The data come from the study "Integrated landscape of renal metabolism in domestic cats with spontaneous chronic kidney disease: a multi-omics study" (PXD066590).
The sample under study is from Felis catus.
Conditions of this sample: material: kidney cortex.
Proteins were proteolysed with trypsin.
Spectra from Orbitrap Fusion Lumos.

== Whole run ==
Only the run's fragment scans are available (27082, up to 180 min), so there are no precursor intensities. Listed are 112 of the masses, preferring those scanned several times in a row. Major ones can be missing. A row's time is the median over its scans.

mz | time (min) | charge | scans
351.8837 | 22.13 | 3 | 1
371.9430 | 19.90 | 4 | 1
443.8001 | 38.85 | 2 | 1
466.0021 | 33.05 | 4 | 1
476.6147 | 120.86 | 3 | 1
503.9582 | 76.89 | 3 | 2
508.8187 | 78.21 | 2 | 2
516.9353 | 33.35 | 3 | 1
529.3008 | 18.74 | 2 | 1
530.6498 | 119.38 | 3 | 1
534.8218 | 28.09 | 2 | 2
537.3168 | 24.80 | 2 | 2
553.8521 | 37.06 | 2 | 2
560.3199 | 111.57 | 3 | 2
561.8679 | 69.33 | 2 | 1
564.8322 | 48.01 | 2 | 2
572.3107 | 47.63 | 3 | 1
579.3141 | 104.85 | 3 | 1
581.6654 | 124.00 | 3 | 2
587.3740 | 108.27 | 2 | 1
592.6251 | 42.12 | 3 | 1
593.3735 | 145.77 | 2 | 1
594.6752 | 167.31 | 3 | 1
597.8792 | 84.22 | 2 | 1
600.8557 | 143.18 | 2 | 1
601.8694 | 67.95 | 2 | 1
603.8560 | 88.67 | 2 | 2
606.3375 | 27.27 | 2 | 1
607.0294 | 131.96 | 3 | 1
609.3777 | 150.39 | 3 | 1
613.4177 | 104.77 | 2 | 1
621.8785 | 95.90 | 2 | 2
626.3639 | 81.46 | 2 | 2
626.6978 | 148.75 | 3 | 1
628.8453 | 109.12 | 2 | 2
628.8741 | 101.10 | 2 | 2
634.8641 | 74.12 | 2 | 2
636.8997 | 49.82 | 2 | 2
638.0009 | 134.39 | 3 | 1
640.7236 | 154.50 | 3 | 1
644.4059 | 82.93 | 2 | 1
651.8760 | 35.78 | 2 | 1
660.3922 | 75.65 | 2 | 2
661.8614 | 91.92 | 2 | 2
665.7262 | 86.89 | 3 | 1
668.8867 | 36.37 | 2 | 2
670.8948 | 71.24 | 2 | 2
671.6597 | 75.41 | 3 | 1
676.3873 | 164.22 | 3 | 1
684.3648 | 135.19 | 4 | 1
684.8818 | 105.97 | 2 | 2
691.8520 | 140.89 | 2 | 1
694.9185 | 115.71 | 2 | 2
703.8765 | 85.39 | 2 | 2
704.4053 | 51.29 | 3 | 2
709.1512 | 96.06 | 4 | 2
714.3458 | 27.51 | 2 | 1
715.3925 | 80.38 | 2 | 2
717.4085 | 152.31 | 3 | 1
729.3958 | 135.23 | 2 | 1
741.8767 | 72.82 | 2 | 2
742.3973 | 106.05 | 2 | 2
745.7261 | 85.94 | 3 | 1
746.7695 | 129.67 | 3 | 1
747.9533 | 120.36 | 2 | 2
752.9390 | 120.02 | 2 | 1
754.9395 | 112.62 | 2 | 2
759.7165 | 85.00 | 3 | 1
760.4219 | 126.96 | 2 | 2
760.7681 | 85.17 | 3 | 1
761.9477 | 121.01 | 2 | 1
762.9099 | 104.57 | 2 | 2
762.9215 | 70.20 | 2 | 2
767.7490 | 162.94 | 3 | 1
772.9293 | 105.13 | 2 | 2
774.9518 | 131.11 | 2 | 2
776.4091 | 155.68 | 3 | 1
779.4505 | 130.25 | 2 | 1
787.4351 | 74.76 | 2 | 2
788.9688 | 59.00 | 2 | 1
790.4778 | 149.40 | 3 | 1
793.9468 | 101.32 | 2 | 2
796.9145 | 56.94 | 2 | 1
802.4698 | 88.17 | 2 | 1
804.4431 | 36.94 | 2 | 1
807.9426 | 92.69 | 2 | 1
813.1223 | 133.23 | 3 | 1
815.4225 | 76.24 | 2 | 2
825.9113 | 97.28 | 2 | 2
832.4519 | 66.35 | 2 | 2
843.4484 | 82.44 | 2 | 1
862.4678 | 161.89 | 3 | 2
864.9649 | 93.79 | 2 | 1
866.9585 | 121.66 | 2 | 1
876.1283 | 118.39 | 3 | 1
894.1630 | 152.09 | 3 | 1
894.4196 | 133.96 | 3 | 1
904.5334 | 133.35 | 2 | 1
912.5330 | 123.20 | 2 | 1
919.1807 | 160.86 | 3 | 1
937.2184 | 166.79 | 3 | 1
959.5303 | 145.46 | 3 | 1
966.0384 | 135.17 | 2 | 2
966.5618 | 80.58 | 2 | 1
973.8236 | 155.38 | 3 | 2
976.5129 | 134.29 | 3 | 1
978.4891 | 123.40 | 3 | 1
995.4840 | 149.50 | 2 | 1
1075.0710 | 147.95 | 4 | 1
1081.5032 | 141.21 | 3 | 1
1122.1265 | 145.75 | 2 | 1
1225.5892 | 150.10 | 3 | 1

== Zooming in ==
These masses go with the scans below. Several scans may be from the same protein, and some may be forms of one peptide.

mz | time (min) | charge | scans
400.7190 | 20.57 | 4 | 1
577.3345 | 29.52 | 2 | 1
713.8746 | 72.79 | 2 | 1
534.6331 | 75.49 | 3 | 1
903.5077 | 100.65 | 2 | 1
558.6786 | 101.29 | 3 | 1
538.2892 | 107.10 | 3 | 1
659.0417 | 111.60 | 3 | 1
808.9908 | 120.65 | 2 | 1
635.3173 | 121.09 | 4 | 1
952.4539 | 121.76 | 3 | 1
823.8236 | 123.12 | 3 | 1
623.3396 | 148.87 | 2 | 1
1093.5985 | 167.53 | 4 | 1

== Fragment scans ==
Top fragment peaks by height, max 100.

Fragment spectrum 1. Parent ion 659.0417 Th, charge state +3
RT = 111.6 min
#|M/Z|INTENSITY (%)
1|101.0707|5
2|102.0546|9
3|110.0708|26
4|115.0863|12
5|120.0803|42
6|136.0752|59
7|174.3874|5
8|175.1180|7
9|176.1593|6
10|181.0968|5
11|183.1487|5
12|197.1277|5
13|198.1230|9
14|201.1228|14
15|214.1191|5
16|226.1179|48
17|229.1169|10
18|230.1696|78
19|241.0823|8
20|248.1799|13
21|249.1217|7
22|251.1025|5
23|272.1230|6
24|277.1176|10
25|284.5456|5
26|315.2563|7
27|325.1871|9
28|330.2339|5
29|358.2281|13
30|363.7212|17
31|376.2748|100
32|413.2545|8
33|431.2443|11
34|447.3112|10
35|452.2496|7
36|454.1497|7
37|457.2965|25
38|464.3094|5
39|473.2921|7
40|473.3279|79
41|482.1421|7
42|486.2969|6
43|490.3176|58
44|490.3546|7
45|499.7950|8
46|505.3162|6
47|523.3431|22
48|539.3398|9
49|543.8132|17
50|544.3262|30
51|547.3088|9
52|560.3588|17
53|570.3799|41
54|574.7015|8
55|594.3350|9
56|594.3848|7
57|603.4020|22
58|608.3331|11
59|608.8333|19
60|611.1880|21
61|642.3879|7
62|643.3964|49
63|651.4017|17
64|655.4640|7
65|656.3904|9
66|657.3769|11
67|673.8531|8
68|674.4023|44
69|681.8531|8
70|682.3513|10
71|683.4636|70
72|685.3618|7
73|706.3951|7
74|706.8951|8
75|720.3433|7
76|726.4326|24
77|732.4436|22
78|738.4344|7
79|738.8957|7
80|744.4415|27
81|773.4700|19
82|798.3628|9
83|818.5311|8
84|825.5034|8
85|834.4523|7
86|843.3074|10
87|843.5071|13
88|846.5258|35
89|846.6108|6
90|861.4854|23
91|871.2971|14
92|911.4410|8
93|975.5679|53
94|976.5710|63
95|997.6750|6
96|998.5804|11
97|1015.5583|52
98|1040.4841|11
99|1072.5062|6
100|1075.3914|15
Marked peaks: y1 376.2748, y2 490.3176, y3 603.4020, y4 732.4436, y5 861.4854, b2 431.2443, b3 544.3262, b4 643.3964, b5 744.4415, b6 843.5071, b8 1015.5583, y2-17 473.2921, b5-18 726.4326, b6-18 825.5034, internal VGD 272.1230, immonium E 102.0546, whole tag 230.1696
Candidate sequences:
1. (tmt)-SNIVTVGDVEEINK(tmt) (99%)

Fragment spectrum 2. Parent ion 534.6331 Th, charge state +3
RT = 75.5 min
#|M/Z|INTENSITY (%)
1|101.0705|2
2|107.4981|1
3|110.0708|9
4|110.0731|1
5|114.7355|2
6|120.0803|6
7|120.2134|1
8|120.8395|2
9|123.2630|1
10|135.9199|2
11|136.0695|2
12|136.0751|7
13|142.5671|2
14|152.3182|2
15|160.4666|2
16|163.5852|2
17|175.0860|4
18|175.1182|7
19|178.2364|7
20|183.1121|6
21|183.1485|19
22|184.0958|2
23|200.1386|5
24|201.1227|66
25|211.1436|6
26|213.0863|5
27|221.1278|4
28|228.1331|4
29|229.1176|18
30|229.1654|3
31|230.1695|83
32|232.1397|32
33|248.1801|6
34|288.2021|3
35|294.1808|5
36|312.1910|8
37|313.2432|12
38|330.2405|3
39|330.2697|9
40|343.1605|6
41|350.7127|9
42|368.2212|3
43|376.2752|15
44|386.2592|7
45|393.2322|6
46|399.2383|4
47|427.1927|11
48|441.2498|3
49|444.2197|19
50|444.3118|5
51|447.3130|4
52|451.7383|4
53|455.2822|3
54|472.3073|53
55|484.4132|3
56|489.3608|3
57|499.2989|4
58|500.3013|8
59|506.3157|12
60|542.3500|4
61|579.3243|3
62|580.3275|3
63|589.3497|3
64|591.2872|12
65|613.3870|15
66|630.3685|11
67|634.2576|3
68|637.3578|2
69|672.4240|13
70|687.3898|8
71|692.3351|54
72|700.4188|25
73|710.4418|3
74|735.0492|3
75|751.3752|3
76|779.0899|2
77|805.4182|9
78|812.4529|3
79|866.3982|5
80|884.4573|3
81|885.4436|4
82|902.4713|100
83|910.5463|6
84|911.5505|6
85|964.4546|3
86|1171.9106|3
Marked peaks: no assignments
Candidate sequences: no peptide assigned

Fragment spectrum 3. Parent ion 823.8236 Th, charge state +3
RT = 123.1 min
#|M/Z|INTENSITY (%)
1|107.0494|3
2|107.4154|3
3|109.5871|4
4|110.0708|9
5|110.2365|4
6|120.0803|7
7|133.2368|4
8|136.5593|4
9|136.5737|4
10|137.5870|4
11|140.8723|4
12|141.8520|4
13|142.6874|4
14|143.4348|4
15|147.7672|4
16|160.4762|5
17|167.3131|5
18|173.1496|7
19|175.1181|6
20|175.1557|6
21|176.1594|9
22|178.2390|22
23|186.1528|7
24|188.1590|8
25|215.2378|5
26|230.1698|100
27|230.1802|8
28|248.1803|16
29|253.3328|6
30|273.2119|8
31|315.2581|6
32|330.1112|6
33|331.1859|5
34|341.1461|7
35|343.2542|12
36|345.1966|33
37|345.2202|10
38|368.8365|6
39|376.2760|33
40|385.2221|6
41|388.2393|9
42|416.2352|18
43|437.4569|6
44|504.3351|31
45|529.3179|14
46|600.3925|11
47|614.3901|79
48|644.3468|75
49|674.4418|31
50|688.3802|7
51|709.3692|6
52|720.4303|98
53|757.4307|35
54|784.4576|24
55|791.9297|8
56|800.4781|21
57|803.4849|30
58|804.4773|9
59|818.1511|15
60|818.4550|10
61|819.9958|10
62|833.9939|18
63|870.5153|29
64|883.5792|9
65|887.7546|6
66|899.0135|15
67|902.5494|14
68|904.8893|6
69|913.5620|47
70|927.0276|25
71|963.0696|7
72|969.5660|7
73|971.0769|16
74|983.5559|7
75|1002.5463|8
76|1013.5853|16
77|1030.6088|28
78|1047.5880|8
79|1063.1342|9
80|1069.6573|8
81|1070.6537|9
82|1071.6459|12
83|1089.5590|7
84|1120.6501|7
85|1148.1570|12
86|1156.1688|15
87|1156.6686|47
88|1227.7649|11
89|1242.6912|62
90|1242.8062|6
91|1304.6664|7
Marked peaks: y1 376.2760, y2 504.3351, y4 674.4418, y5 803.4849, y6 902.5494, y7 1030.6088, y9 1242.6912, y10^2+ 800.4781, y12^2+ 913.5620, y13^2+ 971.0769, y15^2+ 1063.1342, b1 345.1966, b2 416.2352, b3 529.3179, b4 644.3468, b5 757.4307, b6 870.5153, b7 1227.7649, b7^2+ 614.3901, b9^2+ 720.4303, b10^2+ 784.4576, b11^2+ 833.9939, b13^2+ 927.0276, b15^2+ 1047.5880, y3-17 600.3925, y7-17 1013.5853, a2 388.2393, p-17^3+ 818.1511, internal PDQ 341.1461, whole tag 230.1698
Candidate sequences:
1. (tmt)-DAIDLIK(tmt)PDQVEGIQK(tmt) (99%)

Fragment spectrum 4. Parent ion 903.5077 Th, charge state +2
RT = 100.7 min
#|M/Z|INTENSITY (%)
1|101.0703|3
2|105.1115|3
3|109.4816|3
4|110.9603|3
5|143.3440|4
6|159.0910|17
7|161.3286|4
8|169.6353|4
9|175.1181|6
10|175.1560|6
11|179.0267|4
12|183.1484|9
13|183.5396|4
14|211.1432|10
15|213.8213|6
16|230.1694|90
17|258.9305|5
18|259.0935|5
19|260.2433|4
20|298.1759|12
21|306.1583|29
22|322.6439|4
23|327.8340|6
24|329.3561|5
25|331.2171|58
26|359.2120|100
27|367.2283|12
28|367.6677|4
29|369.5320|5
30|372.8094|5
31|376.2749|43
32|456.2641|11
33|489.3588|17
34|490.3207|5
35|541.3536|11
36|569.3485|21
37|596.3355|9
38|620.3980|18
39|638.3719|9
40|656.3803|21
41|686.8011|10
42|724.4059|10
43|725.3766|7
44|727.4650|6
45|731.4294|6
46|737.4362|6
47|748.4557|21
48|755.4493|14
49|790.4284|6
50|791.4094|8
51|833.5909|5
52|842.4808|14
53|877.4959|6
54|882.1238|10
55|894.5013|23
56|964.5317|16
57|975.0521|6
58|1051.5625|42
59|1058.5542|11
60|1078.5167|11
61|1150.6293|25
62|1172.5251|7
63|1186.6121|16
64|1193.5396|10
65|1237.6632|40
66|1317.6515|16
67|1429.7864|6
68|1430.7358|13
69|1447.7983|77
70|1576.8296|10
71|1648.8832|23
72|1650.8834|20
Marked peaks: y1 376.2749, y2 489.3588, y3 620.3980, y4 748.4557, y5 877.4959, y6 964.5317, y7 1051.5625, y8 1150.6293, y9 1237.6632, y11 1447.7983, y11^2+ 724.4059, b1 359.2120, b2 456.2641, b3 569.3485, b4 656.3803, b5 755.4493, b6 842.4808, b8 1058.5542, b9 1186.6121, b10 1317.6515, b11 1430.7358, y4-17 731.4294, y11-18 1429.7864, b4-18 638.3719, b5-18 737.4362, a1 331.2171, a3 541.3536, p-18^2+ 894.5013, internal PI-28 183.1484, internal PI 211.1432, internal PIS 298.1759, immonium Q 101.0703, whole tag 230.1694
Candidate sequences:
1. (tmt)-EPISVSSEQMLK(tmt) (99%)

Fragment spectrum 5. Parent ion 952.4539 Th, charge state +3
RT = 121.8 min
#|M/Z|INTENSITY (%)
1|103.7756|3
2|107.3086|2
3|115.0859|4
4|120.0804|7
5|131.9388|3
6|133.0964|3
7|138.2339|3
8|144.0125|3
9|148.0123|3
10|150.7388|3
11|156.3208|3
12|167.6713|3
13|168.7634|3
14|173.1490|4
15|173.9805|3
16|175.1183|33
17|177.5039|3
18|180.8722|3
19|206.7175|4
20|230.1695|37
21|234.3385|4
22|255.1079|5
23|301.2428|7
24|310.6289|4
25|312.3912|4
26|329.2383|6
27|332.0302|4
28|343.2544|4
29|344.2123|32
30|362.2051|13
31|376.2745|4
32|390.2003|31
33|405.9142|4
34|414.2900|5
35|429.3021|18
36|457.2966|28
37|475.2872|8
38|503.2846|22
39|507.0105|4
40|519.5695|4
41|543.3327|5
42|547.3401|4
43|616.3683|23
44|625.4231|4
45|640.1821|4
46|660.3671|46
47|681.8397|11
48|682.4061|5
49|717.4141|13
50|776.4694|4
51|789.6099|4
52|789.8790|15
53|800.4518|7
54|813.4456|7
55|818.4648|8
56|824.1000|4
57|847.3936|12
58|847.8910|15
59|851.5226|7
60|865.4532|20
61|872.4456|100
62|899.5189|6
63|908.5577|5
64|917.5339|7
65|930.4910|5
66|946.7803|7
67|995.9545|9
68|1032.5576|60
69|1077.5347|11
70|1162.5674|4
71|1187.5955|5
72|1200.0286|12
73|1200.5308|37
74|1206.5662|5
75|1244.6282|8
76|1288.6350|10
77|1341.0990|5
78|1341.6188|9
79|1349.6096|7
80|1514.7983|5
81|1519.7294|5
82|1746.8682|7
Marked peaks: y1 175.1183, y7 865.4532, y9 1077.5347, y10 1206.5662, y11^2+ 681.8397, y13^2+ 789.8790, y14^2+ 847.3936, y20^2+ 1200.0286, b1 344.2123, b2 457.2966, b4 682.4061, b5 813.4456, b8 1162.5674, b15^2+ 995.9545, b21^2+ 1341.0990, a2 429.3021, p-17^3+ 946.7803, immonium F 120.0804, whole tag 230.1695, y14^2+ isotope 847.8910
Candidate sequences:
1. (tmt)-NIPQMSFDDTDREPDQTFSLNR (99%)

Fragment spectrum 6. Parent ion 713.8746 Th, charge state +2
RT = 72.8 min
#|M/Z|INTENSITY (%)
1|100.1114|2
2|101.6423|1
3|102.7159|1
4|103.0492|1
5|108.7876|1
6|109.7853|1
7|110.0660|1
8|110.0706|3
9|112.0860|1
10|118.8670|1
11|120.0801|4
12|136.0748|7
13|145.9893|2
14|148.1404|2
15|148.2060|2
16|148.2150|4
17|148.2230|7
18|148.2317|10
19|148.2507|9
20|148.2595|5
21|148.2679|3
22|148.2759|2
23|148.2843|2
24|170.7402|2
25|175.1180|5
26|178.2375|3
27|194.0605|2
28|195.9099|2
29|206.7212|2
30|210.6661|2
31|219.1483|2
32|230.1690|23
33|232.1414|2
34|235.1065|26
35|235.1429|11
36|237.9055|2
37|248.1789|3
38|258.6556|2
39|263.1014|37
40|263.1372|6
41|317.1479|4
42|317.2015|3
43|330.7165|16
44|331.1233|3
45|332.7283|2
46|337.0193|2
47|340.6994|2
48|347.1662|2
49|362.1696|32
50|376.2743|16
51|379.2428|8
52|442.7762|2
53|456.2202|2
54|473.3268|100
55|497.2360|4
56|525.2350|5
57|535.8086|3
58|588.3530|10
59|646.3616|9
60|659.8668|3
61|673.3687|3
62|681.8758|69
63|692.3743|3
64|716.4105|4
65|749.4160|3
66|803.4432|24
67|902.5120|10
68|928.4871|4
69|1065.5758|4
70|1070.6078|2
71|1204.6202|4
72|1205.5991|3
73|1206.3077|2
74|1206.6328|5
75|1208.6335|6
Marked peaks: y1 376.2743, y2 473.3268, y3 588.3530, y4 716.4105, y5 803.4432, y6 902.5120, y7 1065.5758, b2 263.1014, b3 362.1696, b4 525.2350, a2 235.1065, a4 497.2360, internal VY-28 235.1429, internal VY 263.1372, internal SQD 331.1233, immonium F 120.0801, immonium Y 136.0748, whole tag 230.1690
Candidate sequences:
1. DFVYVSQDPK(tmt) (99%)

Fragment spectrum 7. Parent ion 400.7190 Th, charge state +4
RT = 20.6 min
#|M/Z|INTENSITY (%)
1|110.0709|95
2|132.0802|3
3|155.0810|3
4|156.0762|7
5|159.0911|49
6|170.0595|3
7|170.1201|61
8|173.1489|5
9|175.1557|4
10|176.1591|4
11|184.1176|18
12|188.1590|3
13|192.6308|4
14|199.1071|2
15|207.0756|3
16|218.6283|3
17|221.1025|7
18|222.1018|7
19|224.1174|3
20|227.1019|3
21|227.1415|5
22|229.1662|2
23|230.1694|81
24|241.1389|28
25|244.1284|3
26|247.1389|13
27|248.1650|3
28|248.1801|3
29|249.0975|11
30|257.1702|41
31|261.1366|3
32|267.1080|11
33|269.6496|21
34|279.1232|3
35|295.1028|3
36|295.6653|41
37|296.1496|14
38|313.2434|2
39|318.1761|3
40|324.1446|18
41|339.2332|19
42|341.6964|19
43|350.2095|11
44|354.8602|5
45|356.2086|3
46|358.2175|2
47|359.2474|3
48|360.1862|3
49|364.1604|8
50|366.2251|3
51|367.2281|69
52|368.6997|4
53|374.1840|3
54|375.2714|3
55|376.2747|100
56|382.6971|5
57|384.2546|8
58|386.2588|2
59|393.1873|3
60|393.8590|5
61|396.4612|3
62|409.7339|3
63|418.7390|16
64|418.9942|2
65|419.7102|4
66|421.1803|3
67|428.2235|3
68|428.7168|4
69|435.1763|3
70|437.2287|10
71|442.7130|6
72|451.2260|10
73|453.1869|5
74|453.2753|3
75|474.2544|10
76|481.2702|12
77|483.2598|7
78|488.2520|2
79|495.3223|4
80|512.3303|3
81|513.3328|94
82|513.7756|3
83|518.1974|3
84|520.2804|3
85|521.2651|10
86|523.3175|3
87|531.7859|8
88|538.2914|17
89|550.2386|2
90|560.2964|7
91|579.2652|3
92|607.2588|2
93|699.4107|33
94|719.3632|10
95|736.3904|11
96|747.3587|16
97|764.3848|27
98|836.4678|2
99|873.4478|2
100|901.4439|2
Marked peaks: y1 376.2747, y2 513.3328, y2^2+ 257.1702, y3 699.4107, y3^2+ 350.2095, y4 836.4678, y4^2+ 418.7390, y5^2+ 483.2598, y6^2+ 531.7859, y6^3+ 354.8602, y7^2+ 560.2964, b1 367.2281, b1^2+ 184.1176, b2 481.2702, b2^2+ 241.1389, b3 538.2914, b3^2+ 269.6496, b4^2+ 318.1761, b5 764.3848, b5^2+ 382.6971, b6 901.4439, b6^2+ 451.2260, y1-17 359.2474, y2-18 495.3223, y3-17^2+ 341.6964, y5-18^2+ 474.2544, b3-18 520.2804, b3-17 521.2651, b3-17^2+ 261.1366, b5-17 747.3587, b5-17^2+ 374.1840, b6-17^2+ 442.7130, a1 339.2332, a2 453.2753, a5 736.3904, a6 873.4478, p-17^4+ 396.4612, internal GP 155.0810, internal PE-28 199.1071, internal PE 227.1019, internal EH-18 249.0975, internal EH 267.1080, internal HW-28 296.1496, internal HW 324.1446, internal PEH 364.1604, internal GPEH 421.1803, internal EHW-18 435.1763, internal EHW 453.1869, internal PEHW 550.2386, immonium H 110.0709, immonium W 159.0911, whole tag 230.1694
Candidate sequences:
1. (tmt)-HNGPEHWHK(tmt) (99%)

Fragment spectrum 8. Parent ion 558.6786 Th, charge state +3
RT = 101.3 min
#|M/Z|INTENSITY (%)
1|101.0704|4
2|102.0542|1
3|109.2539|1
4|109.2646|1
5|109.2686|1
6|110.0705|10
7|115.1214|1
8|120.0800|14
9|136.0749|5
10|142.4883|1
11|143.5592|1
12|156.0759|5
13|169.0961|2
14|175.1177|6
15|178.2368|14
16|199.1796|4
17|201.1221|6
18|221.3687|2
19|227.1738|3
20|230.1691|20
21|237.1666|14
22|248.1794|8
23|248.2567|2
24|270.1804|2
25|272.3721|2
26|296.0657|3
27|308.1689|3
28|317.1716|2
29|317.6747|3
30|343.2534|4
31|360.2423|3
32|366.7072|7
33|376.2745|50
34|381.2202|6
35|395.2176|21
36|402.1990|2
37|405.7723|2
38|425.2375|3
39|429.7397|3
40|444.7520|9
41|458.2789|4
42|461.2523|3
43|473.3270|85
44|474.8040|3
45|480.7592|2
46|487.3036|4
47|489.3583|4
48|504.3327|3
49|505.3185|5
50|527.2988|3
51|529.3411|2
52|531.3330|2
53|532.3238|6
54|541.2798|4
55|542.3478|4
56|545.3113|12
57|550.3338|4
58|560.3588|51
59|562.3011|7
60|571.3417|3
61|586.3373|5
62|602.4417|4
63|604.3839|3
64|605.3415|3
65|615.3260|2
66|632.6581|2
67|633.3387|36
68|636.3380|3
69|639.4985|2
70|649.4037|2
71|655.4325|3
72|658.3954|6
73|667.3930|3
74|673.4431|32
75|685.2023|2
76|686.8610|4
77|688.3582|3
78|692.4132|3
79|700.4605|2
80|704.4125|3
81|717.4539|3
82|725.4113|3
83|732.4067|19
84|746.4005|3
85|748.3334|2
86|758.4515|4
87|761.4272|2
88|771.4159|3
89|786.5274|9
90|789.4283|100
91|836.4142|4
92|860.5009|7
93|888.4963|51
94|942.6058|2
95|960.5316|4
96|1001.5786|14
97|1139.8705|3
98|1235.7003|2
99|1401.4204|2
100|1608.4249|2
Marked peaks: y1 376.2745, y2 473.3270, y2^2+ 237.1666, y3 560.3588, y4 673.4431, y5 786.5274, b3 461.2523, b4 562.3011, b5 633.3387, b6 732.4067, b7 789.4283, b8 888.4963, b9 1001.5786, y3-18 542.3478, y4-18 655.4325, b5-18 615.3260, b7-18 771.4159, a5 605.3415, a6 704.4125, a8 860.5009, internal LI-28 199.1796, internal IS 201.1221, internal LI 227.1738, internal GVL 270.1804, whole tag 230.1691
Candidate sequences:
1. (tmt)-SGSTAVGVLISPK(tmt) (99%)

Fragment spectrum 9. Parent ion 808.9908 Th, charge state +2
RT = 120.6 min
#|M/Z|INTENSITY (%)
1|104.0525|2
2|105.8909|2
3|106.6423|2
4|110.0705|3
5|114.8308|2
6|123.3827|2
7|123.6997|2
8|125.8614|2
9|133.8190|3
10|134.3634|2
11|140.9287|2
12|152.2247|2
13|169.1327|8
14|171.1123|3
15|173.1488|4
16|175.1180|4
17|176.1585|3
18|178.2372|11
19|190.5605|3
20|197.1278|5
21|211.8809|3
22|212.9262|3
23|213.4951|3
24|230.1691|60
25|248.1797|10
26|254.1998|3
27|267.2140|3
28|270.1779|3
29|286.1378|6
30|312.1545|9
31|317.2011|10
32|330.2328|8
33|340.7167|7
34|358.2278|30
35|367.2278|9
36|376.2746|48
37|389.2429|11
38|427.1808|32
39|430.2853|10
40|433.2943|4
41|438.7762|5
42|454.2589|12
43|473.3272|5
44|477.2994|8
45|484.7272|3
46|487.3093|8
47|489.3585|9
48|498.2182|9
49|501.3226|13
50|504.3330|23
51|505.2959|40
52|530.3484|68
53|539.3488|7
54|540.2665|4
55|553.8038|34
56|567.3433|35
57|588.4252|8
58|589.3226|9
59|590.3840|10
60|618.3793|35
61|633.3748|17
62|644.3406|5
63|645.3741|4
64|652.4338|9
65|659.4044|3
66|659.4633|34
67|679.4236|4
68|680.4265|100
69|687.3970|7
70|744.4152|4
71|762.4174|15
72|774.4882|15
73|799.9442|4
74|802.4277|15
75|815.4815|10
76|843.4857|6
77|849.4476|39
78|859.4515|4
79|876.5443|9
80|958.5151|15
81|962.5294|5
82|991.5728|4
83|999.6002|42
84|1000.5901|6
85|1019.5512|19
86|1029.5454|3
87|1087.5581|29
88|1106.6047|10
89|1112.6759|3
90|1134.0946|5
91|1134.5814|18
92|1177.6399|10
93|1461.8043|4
Marked peaks: y1 376.2746, y2 489.3585, y3 588.4252, y4 659.4633, y5 774.4882, y7 999.6002, y8 1112.6759, b1 358.2278, b2 505.2959, b3 618.3793, b5 843.4857, b6 958.5151, b7 1029.5454, a1 330.2328, a2 477.2994, a3 590.3840, internal N(deam)AV 286.1378, whole tag 230.1691
Candidate sequences:
1. (tmt)-QFLPQN(deam)AVLK(tmt) (99%)

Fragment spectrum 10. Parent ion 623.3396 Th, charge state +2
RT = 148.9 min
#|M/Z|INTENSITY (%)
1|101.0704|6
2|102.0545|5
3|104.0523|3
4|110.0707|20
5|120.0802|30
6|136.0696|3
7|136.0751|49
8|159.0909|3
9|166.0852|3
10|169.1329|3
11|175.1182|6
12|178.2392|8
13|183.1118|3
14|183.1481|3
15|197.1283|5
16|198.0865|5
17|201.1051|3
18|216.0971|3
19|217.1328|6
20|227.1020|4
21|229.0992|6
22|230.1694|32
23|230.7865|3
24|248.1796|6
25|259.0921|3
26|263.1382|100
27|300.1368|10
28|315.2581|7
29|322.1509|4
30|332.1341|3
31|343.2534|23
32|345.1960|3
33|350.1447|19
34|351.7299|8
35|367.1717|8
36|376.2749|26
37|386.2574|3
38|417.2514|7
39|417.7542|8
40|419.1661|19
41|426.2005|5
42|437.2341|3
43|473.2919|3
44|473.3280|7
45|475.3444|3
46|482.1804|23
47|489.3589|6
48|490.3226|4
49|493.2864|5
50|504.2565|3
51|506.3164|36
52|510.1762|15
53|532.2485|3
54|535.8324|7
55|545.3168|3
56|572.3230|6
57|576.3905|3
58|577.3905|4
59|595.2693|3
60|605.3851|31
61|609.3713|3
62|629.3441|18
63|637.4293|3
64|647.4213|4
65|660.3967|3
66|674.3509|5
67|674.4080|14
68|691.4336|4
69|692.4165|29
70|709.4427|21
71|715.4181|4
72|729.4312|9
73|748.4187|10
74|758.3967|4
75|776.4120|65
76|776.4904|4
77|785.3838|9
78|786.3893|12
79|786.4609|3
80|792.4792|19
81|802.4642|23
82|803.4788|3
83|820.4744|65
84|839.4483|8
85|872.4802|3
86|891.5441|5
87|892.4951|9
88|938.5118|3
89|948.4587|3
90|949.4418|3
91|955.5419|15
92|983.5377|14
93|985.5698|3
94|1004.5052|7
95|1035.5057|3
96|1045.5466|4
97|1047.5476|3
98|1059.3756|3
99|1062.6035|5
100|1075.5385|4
Marked peaks: y1 166.0852, y2 263.1382, y3 426.2005, b1 343.2534, b2 506.3164, b3 605.3851, b4 692.4165, b5 820.4744, b6 983.5377, b4-18 674.4080, b5-18 802.4642, a1 315.2581, a3 577.3905, a5 792.4792, a6 955.5419, internal SQ-18 198.0865, internal SQ 216.0971, immonium Q 101.0704, immonium F 120.0802, immonium Y 136.0751, whole tag 230.1694
Candidate sequences:
1. (tmt)-IYVSQYPF (99%)

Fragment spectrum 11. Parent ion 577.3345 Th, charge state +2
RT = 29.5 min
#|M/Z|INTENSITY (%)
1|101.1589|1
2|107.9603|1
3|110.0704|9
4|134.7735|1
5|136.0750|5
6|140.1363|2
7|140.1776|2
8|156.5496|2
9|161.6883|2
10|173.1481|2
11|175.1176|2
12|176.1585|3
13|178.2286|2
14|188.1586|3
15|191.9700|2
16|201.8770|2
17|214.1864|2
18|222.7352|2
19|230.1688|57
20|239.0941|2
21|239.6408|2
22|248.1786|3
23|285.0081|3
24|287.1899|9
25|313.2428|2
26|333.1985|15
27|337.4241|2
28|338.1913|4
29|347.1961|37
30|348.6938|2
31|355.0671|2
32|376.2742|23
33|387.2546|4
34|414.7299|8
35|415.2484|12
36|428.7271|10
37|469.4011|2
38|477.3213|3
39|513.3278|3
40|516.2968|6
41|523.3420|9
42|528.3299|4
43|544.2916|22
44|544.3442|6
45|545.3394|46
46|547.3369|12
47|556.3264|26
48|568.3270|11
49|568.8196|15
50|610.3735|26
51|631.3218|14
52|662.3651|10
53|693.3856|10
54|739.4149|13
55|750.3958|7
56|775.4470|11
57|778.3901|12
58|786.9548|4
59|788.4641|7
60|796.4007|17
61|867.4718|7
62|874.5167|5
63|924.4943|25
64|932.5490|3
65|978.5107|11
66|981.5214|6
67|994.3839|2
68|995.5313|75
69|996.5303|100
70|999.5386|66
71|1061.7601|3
Marked peaks: no assignments
Candidate sequences: unassigned

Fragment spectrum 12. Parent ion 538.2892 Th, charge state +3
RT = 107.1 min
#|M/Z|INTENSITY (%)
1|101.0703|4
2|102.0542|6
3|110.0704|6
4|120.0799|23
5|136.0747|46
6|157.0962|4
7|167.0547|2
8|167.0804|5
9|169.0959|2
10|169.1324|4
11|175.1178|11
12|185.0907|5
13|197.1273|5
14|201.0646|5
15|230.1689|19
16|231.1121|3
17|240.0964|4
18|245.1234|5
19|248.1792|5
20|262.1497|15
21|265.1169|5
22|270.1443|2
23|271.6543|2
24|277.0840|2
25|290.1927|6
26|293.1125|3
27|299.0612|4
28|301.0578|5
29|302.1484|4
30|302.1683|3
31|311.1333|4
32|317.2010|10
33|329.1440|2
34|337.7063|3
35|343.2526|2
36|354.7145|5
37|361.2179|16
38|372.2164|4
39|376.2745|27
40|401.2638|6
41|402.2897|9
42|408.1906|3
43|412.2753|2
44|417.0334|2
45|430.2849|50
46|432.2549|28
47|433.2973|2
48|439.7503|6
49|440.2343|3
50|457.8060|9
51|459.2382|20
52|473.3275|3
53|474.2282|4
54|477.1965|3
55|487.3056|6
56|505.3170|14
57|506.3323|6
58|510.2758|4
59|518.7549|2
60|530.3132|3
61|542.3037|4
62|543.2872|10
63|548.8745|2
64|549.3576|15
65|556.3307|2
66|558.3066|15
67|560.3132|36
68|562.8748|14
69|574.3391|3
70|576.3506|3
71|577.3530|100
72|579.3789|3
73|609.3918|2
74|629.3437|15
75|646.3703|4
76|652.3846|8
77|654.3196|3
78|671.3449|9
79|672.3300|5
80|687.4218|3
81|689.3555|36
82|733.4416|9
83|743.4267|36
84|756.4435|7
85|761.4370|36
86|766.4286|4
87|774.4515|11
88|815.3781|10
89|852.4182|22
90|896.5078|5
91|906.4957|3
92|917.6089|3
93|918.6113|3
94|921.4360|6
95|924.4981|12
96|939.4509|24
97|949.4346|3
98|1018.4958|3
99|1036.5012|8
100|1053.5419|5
Marked peaks: y1 175.1178, y2 262.1497, y3 361.2179, y4 432.2549, y5 560.3132, y6 689.3555, y7 852.4182, y8 939.4509, y9 1036.5012, y9^2+ 518.7549, b1 317.2010, b2 430.2849, b3 577.3530, b5 761.4370, b6 924.4981, b7 1053.5419, y2-17 245.1234, y5-18 542.3037, y5-17 543.2872, y5-18^2+ 271.6543, y6-18 671.3449, y6-17 672.3300, y8-18 921.4360, y9-18 1018.4958, b2-18 412.2753, b5-18 743.4267, b6-18 906.4957, a2 402.2897, a3 549.3576, a5 733.4416, a6 896.5078, internal PS-28 157.0962, internal PS-18 167.0804, internal PS 185.0907, internal YE-28 265.1169, internal YE 293.1125, internal EQA-18 311.1333, internal EQA 329.1440, internal PSYE 477.1965, immonium Q 101.0703, immonium E 102.0542, immonium F 120.0799, immonium Y 136.0747, whole tag 230.1689
Candidate sequences:
1. (tmt)-SLFPSYEQAVSR (99%)

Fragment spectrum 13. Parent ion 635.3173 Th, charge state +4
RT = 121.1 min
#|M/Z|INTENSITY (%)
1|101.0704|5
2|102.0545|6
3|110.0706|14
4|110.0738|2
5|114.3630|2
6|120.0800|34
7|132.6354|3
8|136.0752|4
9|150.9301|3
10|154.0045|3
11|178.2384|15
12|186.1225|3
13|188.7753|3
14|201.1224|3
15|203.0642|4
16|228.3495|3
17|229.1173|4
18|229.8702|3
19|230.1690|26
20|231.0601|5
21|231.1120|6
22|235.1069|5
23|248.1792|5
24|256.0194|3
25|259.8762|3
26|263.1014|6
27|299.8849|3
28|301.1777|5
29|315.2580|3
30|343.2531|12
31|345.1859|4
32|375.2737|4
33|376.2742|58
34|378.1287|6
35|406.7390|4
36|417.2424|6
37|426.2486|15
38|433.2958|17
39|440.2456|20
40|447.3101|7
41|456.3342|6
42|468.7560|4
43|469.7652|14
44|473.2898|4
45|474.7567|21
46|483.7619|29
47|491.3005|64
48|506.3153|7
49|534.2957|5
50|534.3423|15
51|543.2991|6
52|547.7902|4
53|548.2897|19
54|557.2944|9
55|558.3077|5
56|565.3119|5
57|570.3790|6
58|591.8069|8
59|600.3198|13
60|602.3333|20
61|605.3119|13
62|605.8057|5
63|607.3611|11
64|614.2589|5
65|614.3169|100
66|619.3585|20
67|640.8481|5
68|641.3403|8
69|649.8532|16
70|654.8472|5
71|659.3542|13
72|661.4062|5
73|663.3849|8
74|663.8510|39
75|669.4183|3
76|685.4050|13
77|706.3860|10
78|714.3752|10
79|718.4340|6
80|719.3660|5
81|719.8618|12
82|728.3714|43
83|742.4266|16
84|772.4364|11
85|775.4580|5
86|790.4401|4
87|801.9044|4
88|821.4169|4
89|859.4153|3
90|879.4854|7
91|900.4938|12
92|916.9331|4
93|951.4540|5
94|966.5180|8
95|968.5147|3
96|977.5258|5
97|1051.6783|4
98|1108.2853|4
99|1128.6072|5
Marked peaks: y1 376.2742, y2 491.3005, y3 619.3585, y4 706.3860, y5 821.4169, b1 343.2531, b2 456.3342, b3 570.3790, b4 685.4050, b5 742.4266, b6 879.4854, b6^2+ 440.2456, b7 966.5180, b7^2+ 483.7619, b8^2+ 557.2944, b9^2+ 614.3169, b10^2+ 663.8510, b11^2+ 728.3714, b12^2+ 801.9044, b13^2+ 859.4153, b14^2+ 916.9331, y2-18 473.2898, y3-17 602.3333, y3-18^2+ 301.1777, y4-17^2+ 345.1859, b7-18^2+ 474.7567, b8-18^2+ 548.2897, b9-18^2+ 605.3119, b9-17^2+ 605.8057, b10-18^2+ 654.8472, b11-18^2+ 719.3660, b11-17^2+ 719.8618, a1 315.2580, internal VE-28 201.1224, internal DS 203.0642, internal VE 229.1173, internal DD 231.0601, internal SF 235.1069, internal FD 263.1014, internal FDD 378.1287, immonium Q 101.0704, immonium E 102.0545, immonium H 110.0706, immonium F 120.0800, whole tag 230.1690
Candidate sequences:
1. (tmt)-IINN(deam)GHSFNVEFDDSQDK(tmt) (98%)

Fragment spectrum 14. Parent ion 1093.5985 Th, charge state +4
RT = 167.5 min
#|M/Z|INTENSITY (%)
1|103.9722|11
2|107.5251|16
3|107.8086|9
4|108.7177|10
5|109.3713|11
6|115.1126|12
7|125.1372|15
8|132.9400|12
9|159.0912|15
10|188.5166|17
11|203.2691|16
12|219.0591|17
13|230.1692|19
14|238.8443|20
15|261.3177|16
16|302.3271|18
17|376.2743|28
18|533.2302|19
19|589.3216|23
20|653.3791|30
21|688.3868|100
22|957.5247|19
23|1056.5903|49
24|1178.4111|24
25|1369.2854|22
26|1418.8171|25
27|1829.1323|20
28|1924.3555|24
Marked peaks: y1 376.2743, y3 653.3791, y10 1418.8171, b3 589.3216, b4 688.3868, b7 957.5247, b8 1056.5903, immonium W 159.0912, whole tag 230.1692
Candidate sequences:
1. (tmt)-DMLVPTAVWSGGQDLLADVNDVSILLPQITNLVYNK(tmt) at M+1 (60%)

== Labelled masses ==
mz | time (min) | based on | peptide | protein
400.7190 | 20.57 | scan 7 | (tmt)-HNGPEHWHK(tmt) | CA2
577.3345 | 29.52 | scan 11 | unknown | -
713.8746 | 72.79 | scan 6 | DFVYVSQDPK(tmt) | HADHB
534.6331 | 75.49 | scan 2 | unknown | -
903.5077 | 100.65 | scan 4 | (tmt)-EPISVSSEQMLK(tmt) | CA2
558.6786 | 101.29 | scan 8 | (tmt)-SGSTAVGVLISPK(tmt) | PPM1B
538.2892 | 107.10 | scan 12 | (tmt)-SLFPSYEQAVSR | CA2
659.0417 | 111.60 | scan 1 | (tmt)-SNIVTVGDVEEINK(tmt) | UTRN
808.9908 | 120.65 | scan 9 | (tmt)-QFLPQN(deam)AVLK(tmt) | LIPA
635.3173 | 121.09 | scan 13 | (tmt)-IINN(deam)GHSFNVEFDDSQDK(tmt) | CA2
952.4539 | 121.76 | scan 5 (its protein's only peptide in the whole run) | (tmt)-NIPQMSFDDTDREPDQTFSLNR | PITH domain-containing protein (A0ABI8AMQ4) (rests on one peptide)
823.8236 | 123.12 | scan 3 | (tmt)-DAIDLIK(tmt)PDQVEGIQK(tmt) | KTN1
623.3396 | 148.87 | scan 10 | (tmt)-IYVSQYPF | FBLN5
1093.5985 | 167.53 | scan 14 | (tmt)-DMLVPTAVWSGGQDLLADVNDVSILLPQITNLVYNK(tmt) at M+1 (uncertain) | LIPA, if the peptide is right

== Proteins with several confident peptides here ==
- Scans 4, 7, 12 and 13: 4 peptides of Carbonic anhydrase (CA2, A0ABI7XXV4). These scans cover residues 10-18, 46-57, 59-76 and 213-224 of its 260 residues.